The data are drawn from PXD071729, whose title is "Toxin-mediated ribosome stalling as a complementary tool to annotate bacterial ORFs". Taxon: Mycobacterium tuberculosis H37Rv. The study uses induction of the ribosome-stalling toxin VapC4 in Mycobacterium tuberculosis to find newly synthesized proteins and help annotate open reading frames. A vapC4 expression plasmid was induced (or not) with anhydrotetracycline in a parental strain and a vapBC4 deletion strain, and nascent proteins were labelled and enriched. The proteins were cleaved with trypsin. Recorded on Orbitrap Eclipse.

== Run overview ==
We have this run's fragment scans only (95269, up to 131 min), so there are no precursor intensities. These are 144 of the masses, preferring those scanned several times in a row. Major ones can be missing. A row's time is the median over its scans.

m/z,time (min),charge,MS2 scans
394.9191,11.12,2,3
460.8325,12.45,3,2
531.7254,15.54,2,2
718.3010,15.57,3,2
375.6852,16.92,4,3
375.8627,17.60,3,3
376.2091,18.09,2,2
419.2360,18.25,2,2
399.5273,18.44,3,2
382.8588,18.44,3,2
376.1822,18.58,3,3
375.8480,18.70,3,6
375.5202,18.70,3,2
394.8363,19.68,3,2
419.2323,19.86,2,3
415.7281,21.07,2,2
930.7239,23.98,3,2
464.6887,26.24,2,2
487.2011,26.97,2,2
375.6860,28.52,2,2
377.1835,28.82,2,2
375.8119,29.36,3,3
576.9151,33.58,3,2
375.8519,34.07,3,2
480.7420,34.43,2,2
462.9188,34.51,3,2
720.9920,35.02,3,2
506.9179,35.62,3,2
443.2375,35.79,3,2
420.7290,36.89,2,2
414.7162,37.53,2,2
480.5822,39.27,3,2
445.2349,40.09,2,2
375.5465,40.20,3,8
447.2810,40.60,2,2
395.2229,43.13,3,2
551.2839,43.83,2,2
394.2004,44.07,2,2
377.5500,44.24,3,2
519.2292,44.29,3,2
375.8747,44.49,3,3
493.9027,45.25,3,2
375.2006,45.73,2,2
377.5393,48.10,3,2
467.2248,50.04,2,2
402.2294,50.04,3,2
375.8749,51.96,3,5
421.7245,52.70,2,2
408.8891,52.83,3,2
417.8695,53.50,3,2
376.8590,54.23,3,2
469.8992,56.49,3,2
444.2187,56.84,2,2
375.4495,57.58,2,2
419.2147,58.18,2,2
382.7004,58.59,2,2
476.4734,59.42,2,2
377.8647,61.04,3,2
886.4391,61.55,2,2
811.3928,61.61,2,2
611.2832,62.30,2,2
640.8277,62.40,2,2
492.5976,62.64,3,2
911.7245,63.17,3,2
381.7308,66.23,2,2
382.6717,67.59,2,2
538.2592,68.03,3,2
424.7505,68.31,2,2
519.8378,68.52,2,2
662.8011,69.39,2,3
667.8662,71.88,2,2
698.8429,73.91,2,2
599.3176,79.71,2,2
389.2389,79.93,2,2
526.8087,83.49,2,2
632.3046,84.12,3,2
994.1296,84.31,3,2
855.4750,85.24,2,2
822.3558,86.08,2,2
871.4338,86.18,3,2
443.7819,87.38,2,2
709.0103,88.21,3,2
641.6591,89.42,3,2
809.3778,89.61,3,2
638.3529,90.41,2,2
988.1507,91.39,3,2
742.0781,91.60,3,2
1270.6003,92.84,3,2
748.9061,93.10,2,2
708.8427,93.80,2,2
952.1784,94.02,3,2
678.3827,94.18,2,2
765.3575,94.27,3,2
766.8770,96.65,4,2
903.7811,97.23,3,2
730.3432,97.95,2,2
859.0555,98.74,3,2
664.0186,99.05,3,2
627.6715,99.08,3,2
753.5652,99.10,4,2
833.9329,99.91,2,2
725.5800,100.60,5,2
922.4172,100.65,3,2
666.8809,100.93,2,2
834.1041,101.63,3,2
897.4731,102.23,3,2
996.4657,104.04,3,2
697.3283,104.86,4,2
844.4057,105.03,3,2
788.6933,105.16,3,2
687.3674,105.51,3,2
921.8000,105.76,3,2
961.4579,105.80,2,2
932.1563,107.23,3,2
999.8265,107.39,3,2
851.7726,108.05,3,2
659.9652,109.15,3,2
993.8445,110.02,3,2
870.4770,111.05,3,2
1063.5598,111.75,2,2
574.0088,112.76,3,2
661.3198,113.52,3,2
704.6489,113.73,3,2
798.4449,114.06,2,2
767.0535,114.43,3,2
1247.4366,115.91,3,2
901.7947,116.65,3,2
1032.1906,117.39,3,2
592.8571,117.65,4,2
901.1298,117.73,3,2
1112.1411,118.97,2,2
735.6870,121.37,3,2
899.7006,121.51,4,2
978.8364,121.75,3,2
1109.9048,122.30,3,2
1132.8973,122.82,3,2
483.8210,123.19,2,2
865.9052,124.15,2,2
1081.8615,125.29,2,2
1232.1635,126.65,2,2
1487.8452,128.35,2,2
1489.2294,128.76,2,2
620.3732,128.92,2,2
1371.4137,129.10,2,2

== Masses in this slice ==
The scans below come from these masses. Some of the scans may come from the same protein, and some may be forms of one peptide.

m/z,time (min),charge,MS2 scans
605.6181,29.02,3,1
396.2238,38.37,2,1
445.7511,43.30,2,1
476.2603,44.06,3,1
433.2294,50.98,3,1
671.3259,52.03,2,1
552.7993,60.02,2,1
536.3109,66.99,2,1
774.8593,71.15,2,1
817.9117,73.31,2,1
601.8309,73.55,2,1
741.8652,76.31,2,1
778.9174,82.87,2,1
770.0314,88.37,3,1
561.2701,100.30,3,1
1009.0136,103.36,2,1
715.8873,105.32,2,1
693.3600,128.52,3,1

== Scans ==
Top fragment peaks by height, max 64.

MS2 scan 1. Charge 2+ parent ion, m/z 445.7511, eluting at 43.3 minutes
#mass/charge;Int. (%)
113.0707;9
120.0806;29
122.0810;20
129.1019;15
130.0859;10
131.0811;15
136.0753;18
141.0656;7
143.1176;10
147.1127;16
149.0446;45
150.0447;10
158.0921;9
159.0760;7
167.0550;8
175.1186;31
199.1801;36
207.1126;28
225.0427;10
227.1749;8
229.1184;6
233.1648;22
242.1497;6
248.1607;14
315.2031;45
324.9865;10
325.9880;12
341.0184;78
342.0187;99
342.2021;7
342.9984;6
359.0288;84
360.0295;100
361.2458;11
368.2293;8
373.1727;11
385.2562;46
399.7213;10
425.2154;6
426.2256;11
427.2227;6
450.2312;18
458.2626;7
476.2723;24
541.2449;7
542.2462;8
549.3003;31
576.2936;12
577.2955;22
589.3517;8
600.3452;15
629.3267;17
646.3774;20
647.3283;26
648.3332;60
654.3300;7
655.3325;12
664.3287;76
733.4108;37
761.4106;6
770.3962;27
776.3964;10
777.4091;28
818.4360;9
Call: ILDVSSTR
Est. probability: 99%
Source protein: Conserved protein (Rv3909, O05436)
Assigned peaks: 175.1186 is y1+ | 450.2312 is y4+ | 549.3003 is y5+ | 664.3287 is y6+ | 777.4091 is y7+ | 227.1749 is b2+ | 342.2021 is b3+ | 158.0921 is y1-NH3+ | 199.1801 is a2+

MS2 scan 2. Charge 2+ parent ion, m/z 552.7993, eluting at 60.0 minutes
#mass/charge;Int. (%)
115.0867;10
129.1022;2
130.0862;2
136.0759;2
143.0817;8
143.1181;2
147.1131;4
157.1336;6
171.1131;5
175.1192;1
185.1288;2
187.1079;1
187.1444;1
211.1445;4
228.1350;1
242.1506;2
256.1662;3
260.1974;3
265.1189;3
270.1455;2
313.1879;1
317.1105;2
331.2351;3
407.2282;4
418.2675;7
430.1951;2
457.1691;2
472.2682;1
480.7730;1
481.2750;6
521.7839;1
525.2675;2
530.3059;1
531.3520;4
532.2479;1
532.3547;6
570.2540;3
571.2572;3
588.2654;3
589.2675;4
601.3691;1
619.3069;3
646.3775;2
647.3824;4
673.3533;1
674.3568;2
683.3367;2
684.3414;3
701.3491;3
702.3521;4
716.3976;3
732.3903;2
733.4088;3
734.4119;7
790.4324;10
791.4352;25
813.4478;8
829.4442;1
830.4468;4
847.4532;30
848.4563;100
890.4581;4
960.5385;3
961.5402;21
Call: LTSALTIDDR
Est. probability: 90%
Source protein: Conserved protein (Rv3909, O05436)
Assigned peaks: 175.1192 is y1+ | 619.3069 is y5+ | 732.3903 is y6+ | 890.4581 is y8+ | 187.1444 is a2+
Apparently also in the isolation window: AALGGSDISAIK [z=2] - 143.0817 is b2+ | 147.1131 is y1+ | 256.1662 is b3+ | 260.1974 is y2+ | 313.1879 is b4+ | 331.2351 is y3+ | 418.2675 is y4+ | 531.3520 is y5+ | 646.3775 is y6+ | 733.4088 is y7+ | 790.4324 is y8+ | 847.4532 is y9+ | 960.5385 is y10+

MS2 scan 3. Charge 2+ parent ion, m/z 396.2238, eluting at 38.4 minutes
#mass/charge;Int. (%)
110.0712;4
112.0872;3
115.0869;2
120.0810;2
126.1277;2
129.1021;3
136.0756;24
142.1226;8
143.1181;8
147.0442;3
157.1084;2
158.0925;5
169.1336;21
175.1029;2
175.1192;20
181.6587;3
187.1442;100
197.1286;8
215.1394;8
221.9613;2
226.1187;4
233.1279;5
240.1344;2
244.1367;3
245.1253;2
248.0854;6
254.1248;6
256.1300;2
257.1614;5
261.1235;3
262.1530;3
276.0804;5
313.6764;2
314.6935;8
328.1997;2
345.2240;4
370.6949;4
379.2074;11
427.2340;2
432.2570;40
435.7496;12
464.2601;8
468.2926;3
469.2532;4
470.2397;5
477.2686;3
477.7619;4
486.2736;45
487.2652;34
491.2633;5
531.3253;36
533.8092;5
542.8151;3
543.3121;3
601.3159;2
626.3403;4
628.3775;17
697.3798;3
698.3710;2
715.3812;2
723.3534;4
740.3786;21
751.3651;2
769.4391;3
Call: YPVSAVR
Est. probability: 99%
Source protein: Probable ATP/GTP-binding protein (Rv3362c, O50391)
Assigned peaks: 175.1192 is y1+ | 345.2240 is y3+ | 432.2570 is y4+ | 531.3253 is y5+ | 628.3775 is y6+ | 314.6935 is y6++ | 261.1235 is b2+ | 157.1084 is y1-H2O+ | 158.0925 is y1-NH3+ | 257.1614 is y2-NH3+ | 328.1997 is y3-NH3+ | 233.1279 is a2+ | 112.0872 is imm. R-NH3 | 136.0756 is imm. Y

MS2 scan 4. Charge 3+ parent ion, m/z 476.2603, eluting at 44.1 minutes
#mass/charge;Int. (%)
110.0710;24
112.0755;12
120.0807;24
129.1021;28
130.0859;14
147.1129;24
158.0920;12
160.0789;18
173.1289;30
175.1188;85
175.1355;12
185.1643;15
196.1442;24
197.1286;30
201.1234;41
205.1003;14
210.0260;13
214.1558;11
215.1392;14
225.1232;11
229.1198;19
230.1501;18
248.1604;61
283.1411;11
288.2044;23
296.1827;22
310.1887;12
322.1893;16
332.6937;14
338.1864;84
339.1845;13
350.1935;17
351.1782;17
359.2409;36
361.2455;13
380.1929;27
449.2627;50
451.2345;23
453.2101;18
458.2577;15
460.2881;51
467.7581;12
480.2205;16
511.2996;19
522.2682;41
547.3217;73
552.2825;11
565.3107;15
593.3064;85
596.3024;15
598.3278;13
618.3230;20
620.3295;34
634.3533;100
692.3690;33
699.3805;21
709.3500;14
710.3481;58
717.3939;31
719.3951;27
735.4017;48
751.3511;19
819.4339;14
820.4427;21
Call: LEHAAAVTSSTALR
Est. probability: 99%
Source protein: Conserved protein (Rv3909, O05436)
Assigned peaks: 175.1188 is y1+ | 288.2044 is y2+ | 359.2409 is y3+ | 460.2881 is y4+ | 547.3217 is y5+ | 634.3533 is y6+ | 735.4017 is y7+ | 380.1929 is b3+ | 451.2345 is b4+ | 522.2682 is b5+ | 593.3064 is b6+ | 692.3690 is b7+ | 158.0920 is y1-NH3+ | 717.3939 is y7-H2O+ | 225.1232 is b2-H2O+ | 215.1392 is a2+ | 565.3107 is a6+ | 173.1289 is int(VT-CO) | 201.1234 is int(VT) | 351.1782 is int(HAAA) | 110.0710 is imm. H

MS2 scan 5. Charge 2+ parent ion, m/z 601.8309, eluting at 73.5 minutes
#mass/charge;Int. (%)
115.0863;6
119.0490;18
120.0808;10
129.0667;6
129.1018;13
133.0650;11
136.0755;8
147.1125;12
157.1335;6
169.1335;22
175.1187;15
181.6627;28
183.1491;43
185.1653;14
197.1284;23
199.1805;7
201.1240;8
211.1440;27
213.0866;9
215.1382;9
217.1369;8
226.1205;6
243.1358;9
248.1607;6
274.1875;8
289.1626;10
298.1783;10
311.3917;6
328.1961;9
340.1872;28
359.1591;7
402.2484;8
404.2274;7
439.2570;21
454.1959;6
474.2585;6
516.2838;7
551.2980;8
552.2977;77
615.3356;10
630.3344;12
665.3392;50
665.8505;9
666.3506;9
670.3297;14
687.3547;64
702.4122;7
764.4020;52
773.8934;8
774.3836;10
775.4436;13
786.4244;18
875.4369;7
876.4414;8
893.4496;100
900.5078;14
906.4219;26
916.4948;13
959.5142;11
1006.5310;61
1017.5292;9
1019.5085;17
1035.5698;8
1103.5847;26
Call: VPIEVNFTQR
Est. probability: 99%
Source protein: Conserved protein (Rv3909, O05436)
Assigned peaks: 175.1187 is y1+ | 404.2274 is y3+ | 551.2980 is y4+ | 665.3392 is y5+ | 764.4020 is y6+ | 893.4496 is y7+ | 1006.5310 is y8+ | 1103.5847 is y9+ | 552.2977 is y9++ | 197.1284 is b2+ | 439.2570 is b4+ | 875.4369 is y7-H2O+ | 169.1335 is a2+ | 183.1491 is int(PI-CO) | 211.1440 is int(PI) | 215.1382 is int(IE-CO) | 243.1358 is int(IE) | 340.1872 is int(PIE) | 120.0808 is imm. F | 876.4414 is y7-H2O+ 13C
Apparently also in the isolation window: AALEKDYDLVGNNLGGR [z=3] - 289.1626 is y3+ | 402.2484 is y4+ | 630.3344 is y6+ | 687.3547 is y7+ | 786.4244 is y8+ | 906.4219 is b8+ | 1019.5085 is b9+

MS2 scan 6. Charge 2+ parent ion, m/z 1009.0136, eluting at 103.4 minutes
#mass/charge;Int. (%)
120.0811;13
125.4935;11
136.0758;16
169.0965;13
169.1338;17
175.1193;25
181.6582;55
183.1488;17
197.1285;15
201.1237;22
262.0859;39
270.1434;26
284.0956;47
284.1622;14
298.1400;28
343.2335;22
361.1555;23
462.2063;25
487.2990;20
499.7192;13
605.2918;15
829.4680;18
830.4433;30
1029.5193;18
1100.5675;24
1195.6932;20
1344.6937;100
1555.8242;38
Call: TC(cam)VTPLPFAQADLDALQR isolated at M+1
Est. probability: 99%
Source protein: Conserved protein (Rv3909, O05436)
Assigned peaks: 175.1193 is y1+ | 487.2990 is y4+ | 830.4433 is y7+ | 1100.5675 is y10+ | 1344.6937 is y12+ | 262.0859 is b2+ | 361.1555 is b3+ | 462.2063 is b4+ | 201.1237 is int(VT) | 120.0811 is imm. F

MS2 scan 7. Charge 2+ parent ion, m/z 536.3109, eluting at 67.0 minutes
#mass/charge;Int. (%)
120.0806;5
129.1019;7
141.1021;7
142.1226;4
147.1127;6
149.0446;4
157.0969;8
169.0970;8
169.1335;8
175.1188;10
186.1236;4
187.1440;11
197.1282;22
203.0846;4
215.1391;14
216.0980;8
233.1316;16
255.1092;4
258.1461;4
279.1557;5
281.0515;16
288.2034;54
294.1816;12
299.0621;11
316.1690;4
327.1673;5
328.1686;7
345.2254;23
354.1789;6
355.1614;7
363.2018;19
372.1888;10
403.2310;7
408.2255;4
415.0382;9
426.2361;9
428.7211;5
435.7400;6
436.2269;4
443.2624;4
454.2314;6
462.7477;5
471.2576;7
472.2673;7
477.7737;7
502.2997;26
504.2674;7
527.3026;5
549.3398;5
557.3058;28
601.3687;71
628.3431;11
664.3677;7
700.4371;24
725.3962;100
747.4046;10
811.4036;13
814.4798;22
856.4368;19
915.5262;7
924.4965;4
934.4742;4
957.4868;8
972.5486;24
Call: VGTNVVVDLR
Est. probability: 99%
Source protein: Secreted protein (A4S10_00406, A0A045J2K4)
Assigned peaks: 175.1188 is y1+ | 288.2034 is y2+ | 403.2310 is y3+ | 502.2997 is y4+ | 601.3687 is y5+ | 700.4371 is y6+ | 814.4798 is y7+ | 915.5262 is y8+ | 972.5486 is y9+ | 157.0969 is b2+ | 258.1461 is b3+ | 372.1888 is b4+ | 471.2576 is b5+ | 477.7737 is y9-H2O++ | 354.1789 is b4-H2O+ | 355.1614 is b4-NH3+ | 454.2314 is b5-NH3+ | 129.1019 is a2+ | 443.2624 is a5+ | 527.3026 is prec-H2O++
Apparently also in the isolation window: ITMPAPDGIR [z=2] - 215.1391 is b2+ | 345.2254 is y3+ | 557.3058 is y5+ | 628.3431 is y6+ | 725.3962 is y7+ | 856.4368 is y8+ | 957.4868 is y9+

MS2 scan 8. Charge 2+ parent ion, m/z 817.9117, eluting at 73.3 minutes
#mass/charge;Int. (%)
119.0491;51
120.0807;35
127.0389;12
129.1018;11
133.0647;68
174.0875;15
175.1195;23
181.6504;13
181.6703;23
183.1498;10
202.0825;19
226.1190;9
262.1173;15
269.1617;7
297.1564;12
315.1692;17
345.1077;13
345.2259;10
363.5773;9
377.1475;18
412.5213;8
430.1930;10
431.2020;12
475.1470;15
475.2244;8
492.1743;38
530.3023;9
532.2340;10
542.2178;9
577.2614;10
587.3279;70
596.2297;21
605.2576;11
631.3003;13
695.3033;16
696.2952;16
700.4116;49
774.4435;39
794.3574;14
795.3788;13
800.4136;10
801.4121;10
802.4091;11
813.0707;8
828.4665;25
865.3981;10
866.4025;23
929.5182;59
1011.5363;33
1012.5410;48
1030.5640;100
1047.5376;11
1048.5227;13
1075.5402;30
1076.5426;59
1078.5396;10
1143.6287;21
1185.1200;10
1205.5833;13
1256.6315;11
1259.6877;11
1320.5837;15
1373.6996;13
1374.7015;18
Call: FNDDITTQIGGQVAR
Est. probability: 99%
Source protein: Conserved protein (Rv3909, O05436)
Assigned peaks: 175.1195 is y1+ | 345.2259 is y3+ | 530.3023 is y5+ | 587.3279 is y6+ | 700.4116 is y7+ | 828.4665 is y8+ | 929.5182 is y9+ | 1030.5640 is y10+ | 1373.6996 is y13+ | 262.1173 is b2+ | 377.1475 is b3+ | 492.1743 is b4+ | 605.2576 is b5+ | 475.1470 is b4-NH3+ | 577.2614 is a5+ | 345.1077 is int(NDD) | 120.0807 is imm. F | 1374.7015 is y13+ 13C
Apparently also in the isolation window: NSLDEPIAVVGM(ox)GC(cam)R [z=2] - 202.0825 is b2+ | 315.1692 is b3+ | 430.1930 is b4+ | 596.2297 is y5+ | 865.3981 is y8+ | 1075.5402 is y10+

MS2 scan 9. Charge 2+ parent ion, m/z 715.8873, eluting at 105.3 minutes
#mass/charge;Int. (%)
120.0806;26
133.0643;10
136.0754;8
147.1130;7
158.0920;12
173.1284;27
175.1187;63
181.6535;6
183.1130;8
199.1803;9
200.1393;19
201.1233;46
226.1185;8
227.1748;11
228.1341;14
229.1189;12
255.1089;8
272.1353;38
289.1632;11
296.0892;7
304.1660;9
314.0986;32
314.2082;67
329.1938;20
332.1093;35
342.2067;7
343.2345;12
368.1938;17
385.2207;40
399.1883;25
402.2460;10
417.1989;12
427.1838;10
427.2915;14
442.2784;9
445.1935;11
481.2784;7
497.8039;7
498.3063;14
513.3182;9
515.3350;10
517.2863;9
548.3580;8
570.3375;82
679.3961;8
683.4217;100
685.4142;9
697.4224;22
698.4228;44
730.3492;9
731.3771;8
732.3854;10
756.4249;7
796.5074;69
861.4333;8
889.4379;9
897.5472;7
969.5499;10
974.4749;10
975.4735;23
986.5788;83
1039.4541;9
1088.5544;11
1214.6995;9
Call: ESDIW(kyn)LLGAIGPR
Est. probability: 90%
Source protein: Secreted protein (A4S10_00406, A0A045J2K4)
Assigned peaks: 175.1187 is y1+ | 329.1938 is y3+ | 442.2784 is y4+ | 513.3182 is y5+ | 570.3375 is y6+ | 683.4217 is y7+ | 796.5074 is y8+ | 986.5788 is y9+ | 1214.6995 is y11+ | 332.1093 is b3+ | 445.1935 is b4+ | 861.4333 is b7+ | 158.0920 is y1-NH3+ | 969.5499 is y9-NH3+ | 314.0986 is b3-H2O+ | 427.1838 is b4-H2O+ | 730.3492 is b6-H2O+ | 417.1989 is a4+ | 199.1803 is int(LL-CO) | 201.1233 is int(DI-CO) | 227.1748 is int(LL) | 229.1189 is int(DI) | 304.1660 is int(IW(kyn))

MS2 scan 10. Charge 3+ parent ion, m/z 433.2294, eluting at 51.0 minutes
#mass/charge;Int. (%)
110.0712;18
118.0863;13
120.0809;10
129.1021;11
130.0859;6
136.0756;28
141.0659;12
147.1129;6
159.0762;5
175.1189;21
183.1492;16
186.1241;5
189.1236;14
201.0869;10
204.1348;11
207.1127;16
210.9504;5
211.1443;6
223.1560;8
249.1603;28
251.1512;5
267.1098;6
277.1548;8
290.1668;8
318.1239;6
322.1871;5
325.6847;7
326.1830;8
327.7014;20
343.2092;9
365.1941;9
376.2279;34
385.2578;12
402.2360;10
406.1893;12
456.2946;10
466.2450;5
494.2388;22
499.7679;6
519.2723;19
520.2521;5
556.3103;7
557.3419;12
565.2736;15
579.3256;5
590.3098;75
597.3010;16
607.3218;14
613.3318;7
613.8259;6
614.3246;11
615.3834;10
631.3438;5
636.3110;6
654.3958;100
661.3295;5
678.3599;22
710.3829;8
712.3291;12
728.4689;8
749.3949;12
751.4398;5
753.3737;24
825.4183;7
Call: ADLDRPDLPTGK
Est. probability: 90%
Source protein: Conserved protein (Rv3909, O05436)
Assigned peaks: 147.1129 is y1+ | 204.1348 is y2+ | 402.2360 is y4+ | 499.7679 is y9++ | 556.3103 is y10++ | 613.8259 is y11++ | 129.1021 is y1-H2O+ | 130.0859 is y1-NH3+ | 186.1241 is y2-H2O+ | 249.1603 is y5-H2O++ | 159.0762 is a2+
Apparently also in the isolation window: LNHELAAV [z=2] - 118.0863 is y1+ | 189.1236 is y2+ | 365.1941 is b3+ | 494.2388 is b4+ | 607.3218 is b5+ | 678.3599 is b6+ | 749.3949 is b7+

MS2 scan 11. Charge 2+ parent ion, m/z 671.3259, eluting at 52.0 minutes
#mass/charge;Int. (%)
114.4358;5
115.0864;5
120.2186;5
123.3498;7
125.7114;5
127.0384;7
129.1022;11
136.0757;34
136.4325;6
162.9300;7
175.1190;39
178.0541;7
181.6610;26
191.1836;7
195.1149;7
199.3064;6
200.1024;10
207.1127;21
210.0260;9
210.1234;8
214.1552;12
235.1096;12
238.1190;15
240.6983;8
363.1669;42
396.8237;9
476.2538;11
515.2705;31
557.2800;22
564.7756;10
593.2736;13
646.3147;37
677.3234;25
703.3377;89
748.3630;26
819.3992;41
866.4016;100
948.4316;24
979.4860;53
Call: YAQLYGPTTGDR
Est. probability: 99%
Source protein: Urease subunit alpha (ureC, P9WFF1)
Assigned peaks: 175.1190 is y1+ | 646.3147 is y6+ | 703.3377 is y7+ | 866.4016 is y8+ | 979.4860 is y9+ | 235.1096 is b2+ | 363.1669 is b3+ | 476.2538 is b4+ | 207.1127 is a2+ | 200.1024 is int(AQ) | 136.0757 is imm. Y

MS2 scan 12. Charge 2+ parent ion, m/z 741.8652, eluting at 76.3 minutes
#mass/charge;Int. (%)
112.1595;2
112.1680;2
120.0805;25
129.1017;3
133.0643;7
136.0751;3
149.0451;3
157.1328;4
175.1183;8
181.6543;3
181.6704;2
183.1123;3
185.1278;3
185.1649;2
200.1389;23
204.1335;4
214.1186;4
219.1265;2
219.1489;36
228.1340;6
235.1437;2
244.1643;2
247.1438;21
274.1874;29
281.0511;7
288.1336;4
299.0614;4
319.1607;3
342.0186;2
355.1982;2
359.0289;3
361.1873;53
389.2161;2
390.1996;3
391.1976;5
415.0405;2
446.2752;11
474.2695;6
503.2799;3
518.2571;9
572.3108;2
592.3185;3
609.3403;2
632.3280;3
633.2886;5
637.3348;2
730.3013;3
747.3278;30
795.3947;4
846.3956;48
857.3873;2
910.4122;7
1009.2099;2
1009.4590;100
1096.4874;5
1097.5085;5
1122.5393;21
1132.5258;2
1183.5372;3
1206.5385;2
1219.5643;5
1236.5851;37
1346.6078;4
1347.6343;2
Call: FVNIYVNDEDVR
Est. probability: 99%
Source protein: Sulfur carrier protein CysO (cysO, P9WP33)
Assigned peaks: 175.1183 is y1+ | 274.1874 is y2+ | 389.2161 is y3+ | 518.2571 is y4+ | 633.2886 is y5+ | 747.3278 is y6+ | 846.3956 is y7+ | 1009.4590 is y8+ | 1122.5393 is y9+ | 1236.5851 is y10+ | 247.1438 is b2+ | 361.1873 is b3+ | 474.2695 is b4+ | 637.3348 is b5+ | 730.3013 is y6-NH3+ | 1219.5643 is y10-NH3+ | 219.1489 is a2+ | 446.2752 is a4+ | 609.3403 is a5+ | 200.1389 is int(NI-CO) | 214.1186 is int(VN) | 228.1340 is int(NI) | 391.1976 is int(NIY) | 120.0805 is imm. F | 136.0751 is imm. Y

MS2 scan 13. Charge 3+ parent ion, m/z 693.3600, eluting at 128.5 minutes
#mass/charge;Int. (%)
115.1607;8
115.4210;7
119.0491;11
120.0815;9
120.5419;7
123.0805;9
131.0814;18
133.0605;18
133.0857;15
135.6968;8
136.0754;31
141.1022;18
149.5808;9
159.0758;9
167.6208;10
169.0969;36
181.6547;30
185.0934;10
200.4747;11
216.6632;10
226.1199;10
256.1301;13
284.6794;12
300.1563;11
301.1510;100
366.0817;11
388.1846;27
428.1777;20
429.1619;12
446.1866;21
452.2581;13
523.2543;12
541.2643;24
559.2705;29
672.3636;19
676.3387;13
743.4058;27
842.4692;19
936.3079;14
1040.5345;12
Call: SATDALIAVSEYALATLSPAGG
Est. probability: 90%
Source protein: Probable ATP/GTP-binding protein (Rv3362c, O50391)
Assigned peaks: 133.0605 is y2+ | 301.1510 is y4+ | 388.1846 is y5+ | 159.0758 is b2+ | 446.1866 is b5+ | 559.2705 is b6+ | 672.3636 is b7+ | 743.4058 is b8+ | 842.4692 is b9+ | 428.1777 is b5-H2O+ | 541.2643 is b6-H2O+ | 1040.5345 is b11-H2O+ | 131.0814 is a2+ | 141.1022 is int(PA-CO) | 169.0969 is int(PA) | 185.0934 is int(SP) | 226.1199 is int(PAG) | 256.1301 is int(SPA) | 300.1563 is int(DAL) | 136.0754 is imm. Y

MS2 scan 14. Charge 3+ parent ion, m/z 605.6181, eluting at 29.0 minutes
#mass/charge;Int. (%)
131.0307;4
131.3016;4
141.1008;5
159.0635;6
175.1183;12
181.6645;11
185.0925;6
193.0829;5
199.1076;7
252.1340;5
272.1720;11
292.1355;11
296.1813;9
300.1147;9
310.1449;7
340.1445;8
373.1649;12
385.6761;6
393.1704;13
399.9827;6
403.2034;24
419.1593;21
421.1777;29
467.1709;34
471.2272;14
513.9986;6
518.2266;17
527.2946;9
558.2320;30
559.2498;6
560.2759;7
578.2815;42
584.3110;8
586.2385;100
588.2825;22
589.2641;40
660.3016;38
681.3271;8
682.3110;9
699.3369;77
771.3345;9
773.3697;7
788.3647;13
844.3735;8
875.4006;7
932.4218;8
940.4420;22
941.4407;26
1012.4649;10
Call: RGALEGDPSGSQAADNNR
Est. probability: 99%
Source protein: Urease subunit alpha (ureC, P9WFF1)
Assigned peaks: 175.1183 is y1+ | 403.2034 is y3+ | 518.2266 is y4+ | 589.2641 is y5+ | 660.3016 is y6+ | 788.3647 is y7+ | 875.4006 is y8+ | 932.4218 is y9+ | 527.2946 is b5+ | 584.3110 is b6+ | 699.3369 is b7+ | 940.4420 is b10+ | 578.2815 is b12++ | 771.3345 is y7-NH3+ | 385.6761 is y7-H2O++ | 681.3271 is b7-H2O+ | 682.3110 is b7-NH3+ | 185.0925 is int(PS)

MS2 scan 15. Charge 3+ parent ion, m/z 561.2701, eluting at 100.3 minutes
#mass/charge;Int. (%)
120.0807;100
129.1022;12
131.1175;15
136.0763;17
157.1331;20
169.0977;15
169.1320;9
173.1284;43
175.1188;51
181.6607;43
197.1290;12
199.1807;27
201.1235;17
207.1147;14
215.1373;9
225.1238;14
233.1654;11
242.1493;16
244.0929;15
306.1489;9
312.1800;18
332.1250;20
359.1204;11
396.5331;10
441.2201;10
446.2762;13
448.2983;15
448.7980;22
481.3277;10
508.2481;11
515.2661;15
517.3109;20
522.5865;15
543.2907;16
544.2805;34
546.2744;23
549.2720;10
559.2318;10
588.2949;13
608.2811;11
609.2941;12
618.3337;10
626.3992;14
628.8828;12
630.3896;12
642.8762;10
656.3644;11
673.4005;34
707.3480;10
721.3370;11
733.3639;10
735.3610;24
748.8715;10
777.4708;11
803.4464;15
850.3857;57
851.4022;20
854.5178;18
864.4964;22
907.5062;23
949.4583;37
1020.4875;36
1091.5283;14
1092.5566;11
Call: LQDSFAAVDFFEHR
Est. probability: 99%
Source protein: Probable ATP/GTP-binding protein (Rv3362c, O50391)
Assigned peaks: 175.1188 is y1+ | 312.1800 is y2+ | 441.2201 is y3+ | 588.2949 is y4+ | 735.3610 is y5+ | 850.3857 is y6+ | 949.4583 is y7+ | 1020.4875 is y8+ | 1091.5283 is y9+ | 546.2744 is y9++ | 242.1493 is b2+ | 733.3639 is b7+ | 225.1238 is b2-NH3+ | 120.0807 is imm. F

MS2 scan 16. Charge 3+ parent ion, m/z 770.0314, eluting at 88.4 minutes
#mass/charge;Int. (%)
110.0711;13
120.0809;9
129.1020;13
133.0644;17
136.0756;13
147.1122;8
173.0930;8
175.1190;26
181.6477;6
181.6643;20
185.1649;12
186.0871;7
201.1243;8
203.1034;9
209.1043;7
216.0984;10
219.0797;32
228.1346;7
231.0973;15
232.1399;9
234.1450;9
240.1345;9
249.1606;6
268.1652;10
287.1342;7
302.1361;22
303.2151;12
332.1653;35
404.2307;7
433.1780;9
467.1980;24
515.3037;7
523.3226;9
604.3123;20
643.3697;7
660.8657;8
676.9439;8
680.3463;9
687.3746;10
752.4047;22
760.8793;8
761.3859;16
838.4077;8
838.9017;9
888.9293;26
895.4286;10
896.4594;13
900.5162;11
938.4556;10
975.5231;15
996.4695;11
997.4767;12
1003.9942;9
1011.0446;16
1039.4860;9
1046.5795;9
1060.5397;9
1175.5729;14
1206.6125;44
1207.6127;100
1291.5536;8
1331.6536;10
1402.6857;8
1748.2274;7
Call: TEAMVTDASAGVDMLEATPDKR
Est. probability: 99%
Source protein: Probable ATP/GTP-binding protein (Rv3362c, O50391)
Assigned peaks: 175.1190 is y1+ | 303.2151 is y2+ | 515.3037 is y4+ | 687.3746 is y6+ | 1060.5397 is y9+ | 1175.5729 is y10+ | 1331.6536 is y12+ | 1402.6857 is y13+ | 838.4077 is y16++ | 888.9293 is y17++ | 938.4556 is y18++ | 1003.9942 is y19++ | 1039.4860 is y20++ | 231.0973 is b2+ | 302.1361 is b3+ | 433.1780 is b4+ | 203.1034 is a2+ | 216.0984 is int(SAG) | 228.1346 is int(AGV) | 287.1342 is int(ASAG) | 332.1653 is int(MVT) | 838.9017 is y16++ 13C

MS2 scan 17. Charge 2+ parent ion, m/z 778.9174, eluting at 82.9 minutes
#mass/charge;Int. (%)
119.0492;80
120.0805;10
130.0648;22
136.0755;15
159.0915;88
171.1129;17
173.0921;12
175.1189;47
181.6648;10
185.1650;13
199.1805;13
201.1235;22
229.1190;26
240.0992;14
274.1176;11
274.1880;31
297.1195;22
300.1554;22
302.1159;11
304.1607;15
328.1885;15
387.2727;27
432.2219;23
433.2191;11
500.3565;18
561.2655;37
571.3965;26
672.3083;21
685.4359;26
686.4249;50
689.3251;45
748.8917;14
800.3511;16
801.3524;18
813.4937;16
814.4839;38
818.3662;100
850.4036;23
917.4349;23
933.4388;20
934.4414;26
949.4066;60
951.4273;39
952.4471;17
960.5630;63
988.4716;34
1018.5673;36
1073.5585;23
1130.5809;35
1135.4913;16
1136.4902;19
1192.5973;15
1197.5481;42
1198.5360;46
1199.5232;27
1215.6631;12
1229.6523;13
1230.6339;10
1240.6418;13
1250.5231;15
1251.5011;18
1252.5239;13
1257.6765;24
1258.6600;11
Call: DLVVGPSTEIISGNR
Est. probability: 90%
Source protein: Urease subunit alpha (ureC, P9WFF1)
Assigned peaks: 175.1189 is y1+ | 433.2191 is y4+ | 1073.5585 is y10+ | 1130.5809 is y11+ | 1229.6523 is y12+ | 229.1190 is b2+ | 328.1885 is b3+ | 201.1235 is a2+
Apparently also in the isolation window: IGEVHDGAATMDWMEQEQER [z=3] - 171.1129 is b2+ | 300.1554 is b3+ | 304.1607 is y2+ | 432.2219 is y3+ | 561.2655 is y4+ | 689.3251 is y5+ | 818.3662 is y6+ | 850.4036 is b9+ | 949.4066 is y7+ | 1135.4913 is y8+ | 1250.5231 is y9+

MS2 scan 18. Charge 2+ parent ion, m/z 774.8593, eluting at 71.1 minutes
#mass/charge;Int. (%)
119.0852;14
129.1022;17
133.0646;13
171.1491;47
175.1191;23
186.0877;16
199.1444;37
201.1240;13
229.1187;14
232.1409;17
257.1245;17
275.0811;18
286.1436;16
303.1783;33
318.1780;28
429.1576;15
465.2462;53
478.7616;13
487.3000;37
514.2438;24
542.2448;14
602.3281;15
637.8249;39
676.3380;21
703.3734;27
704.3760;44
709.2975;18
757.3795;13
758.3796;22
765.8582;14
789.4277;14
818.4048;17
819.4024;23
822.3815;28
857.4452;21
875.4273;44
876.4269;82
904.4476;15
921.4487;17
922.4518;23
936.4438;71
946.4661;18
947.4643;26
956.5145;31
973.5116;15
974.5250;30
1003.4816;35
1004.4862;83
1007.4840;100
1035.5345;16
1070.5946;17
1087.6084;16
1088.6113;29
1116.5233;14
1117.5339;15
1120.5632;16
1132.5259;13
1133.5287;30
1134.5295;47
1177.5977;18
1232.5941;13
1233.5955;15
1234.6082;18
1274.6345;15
Call: C(cam)GGPGLAGDEAVFGGGK
Est. probability: 90%
Source protein: Urease subunit alpha (ureC, P9WFF1)
Assigned peaks: 318.1780 is y4+ | 465.2462 is y5+ | 936.4438 is y10+ | 1007.4840 is y11+ | 1120.5632 is y12+ | 1177.5977 is y13+ | 1274.6345 is y14+ | 637.8249 is y14++ | 275.0811 is b3+ | 429.1576 is b5+ | 542.2448 is b6+ | 129.1022 is y1-H2O+ | 514.2438 is a6+ | 765.8582 is prec-H2O++

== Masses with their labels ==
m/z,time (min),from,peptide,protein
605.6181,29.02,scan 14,RGALEGDPSGSQAADNNR,ureC
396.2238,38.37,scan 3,YPVSAVR,Probable ATP/GTP-binding protein (O50391)
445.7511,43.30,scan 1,ILDVSSTR,Conserved protein (O05436)
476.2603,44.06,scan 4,LEHAAAVTSSTALR,Conserved protein (O05436)
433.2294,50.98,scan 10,ADLDRPDLPTGK,Conserved protein (O05436)
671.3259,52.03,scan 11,YAQLYGPTTGDR,ureC
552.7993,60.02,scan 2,LTSALTIDDR,Conserved protein (O05436)
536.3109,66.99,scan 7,VGTNVVVDLR,Secreted protein (A0A045J2K4)
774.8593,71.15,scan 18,C(cam)GGPGLAGDEAVFGGGK,ureC
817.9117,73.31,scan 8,FNDDITTQIGGQVAR,Conserved protein (O05436)
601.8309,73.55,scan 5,VPIEVNFTQR,Conserved protein (O05436)
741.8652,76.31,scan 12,FVNIYVNDEDVR,cysO
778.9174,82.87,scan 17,DLVVGPSTEIISGNR,ureC
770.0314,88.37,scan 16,TEAMVTDASAGVDMLEATPDKR,Probable ATP/GTP-binding protein (O50391)
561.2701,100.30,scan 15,LQDSFAAVDFFEHR,Probable ATP/GTP-binding protein (O50391)
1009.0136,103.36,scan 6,TC(cam)VTPLPFAQADLDALQR isolated at M+1,Conserved protein (O05436)
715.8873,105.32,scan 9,ESDIW(kyn)LLGAIGPR,Secreted protein (A0A045J2K4)
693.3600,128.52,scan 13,SATDALIAVSEYALATLSPAGG,Probable ATP/GTP-binding protein (O50391)

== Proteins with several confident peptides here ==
- Scans 1, 2, 4, 5, 6, 8 and 10: 7 peptides of Conserved protein (Rv3909, O05436). These scans cover residues 89-102, 331-348, 369-376, 563-577, 581-590, 702-711 and 773-784 of its 802 residues.
- Scans 3, 13, 15 and 16: 4 peptides of Probable ATP/GTP-binding protein (Rv3362c, O50391). These scans cover residues 41-62, 115-128, 145-151 and 172-193 of its 193 residues.
- Scans 7 and 9: 2 peptides of Secreted protein (A4S10_00406, A0A045J2K4). These scans cover residues 100-109 and 118-130 of its 284 residues.
- Scans 11, 14, 17 and 18: 4 peptides of Urease subunit alpha (ureC, P9WFF1). These scans cover residues 9-20, 37-53, 116-130 and 392-409 of its 577 residues.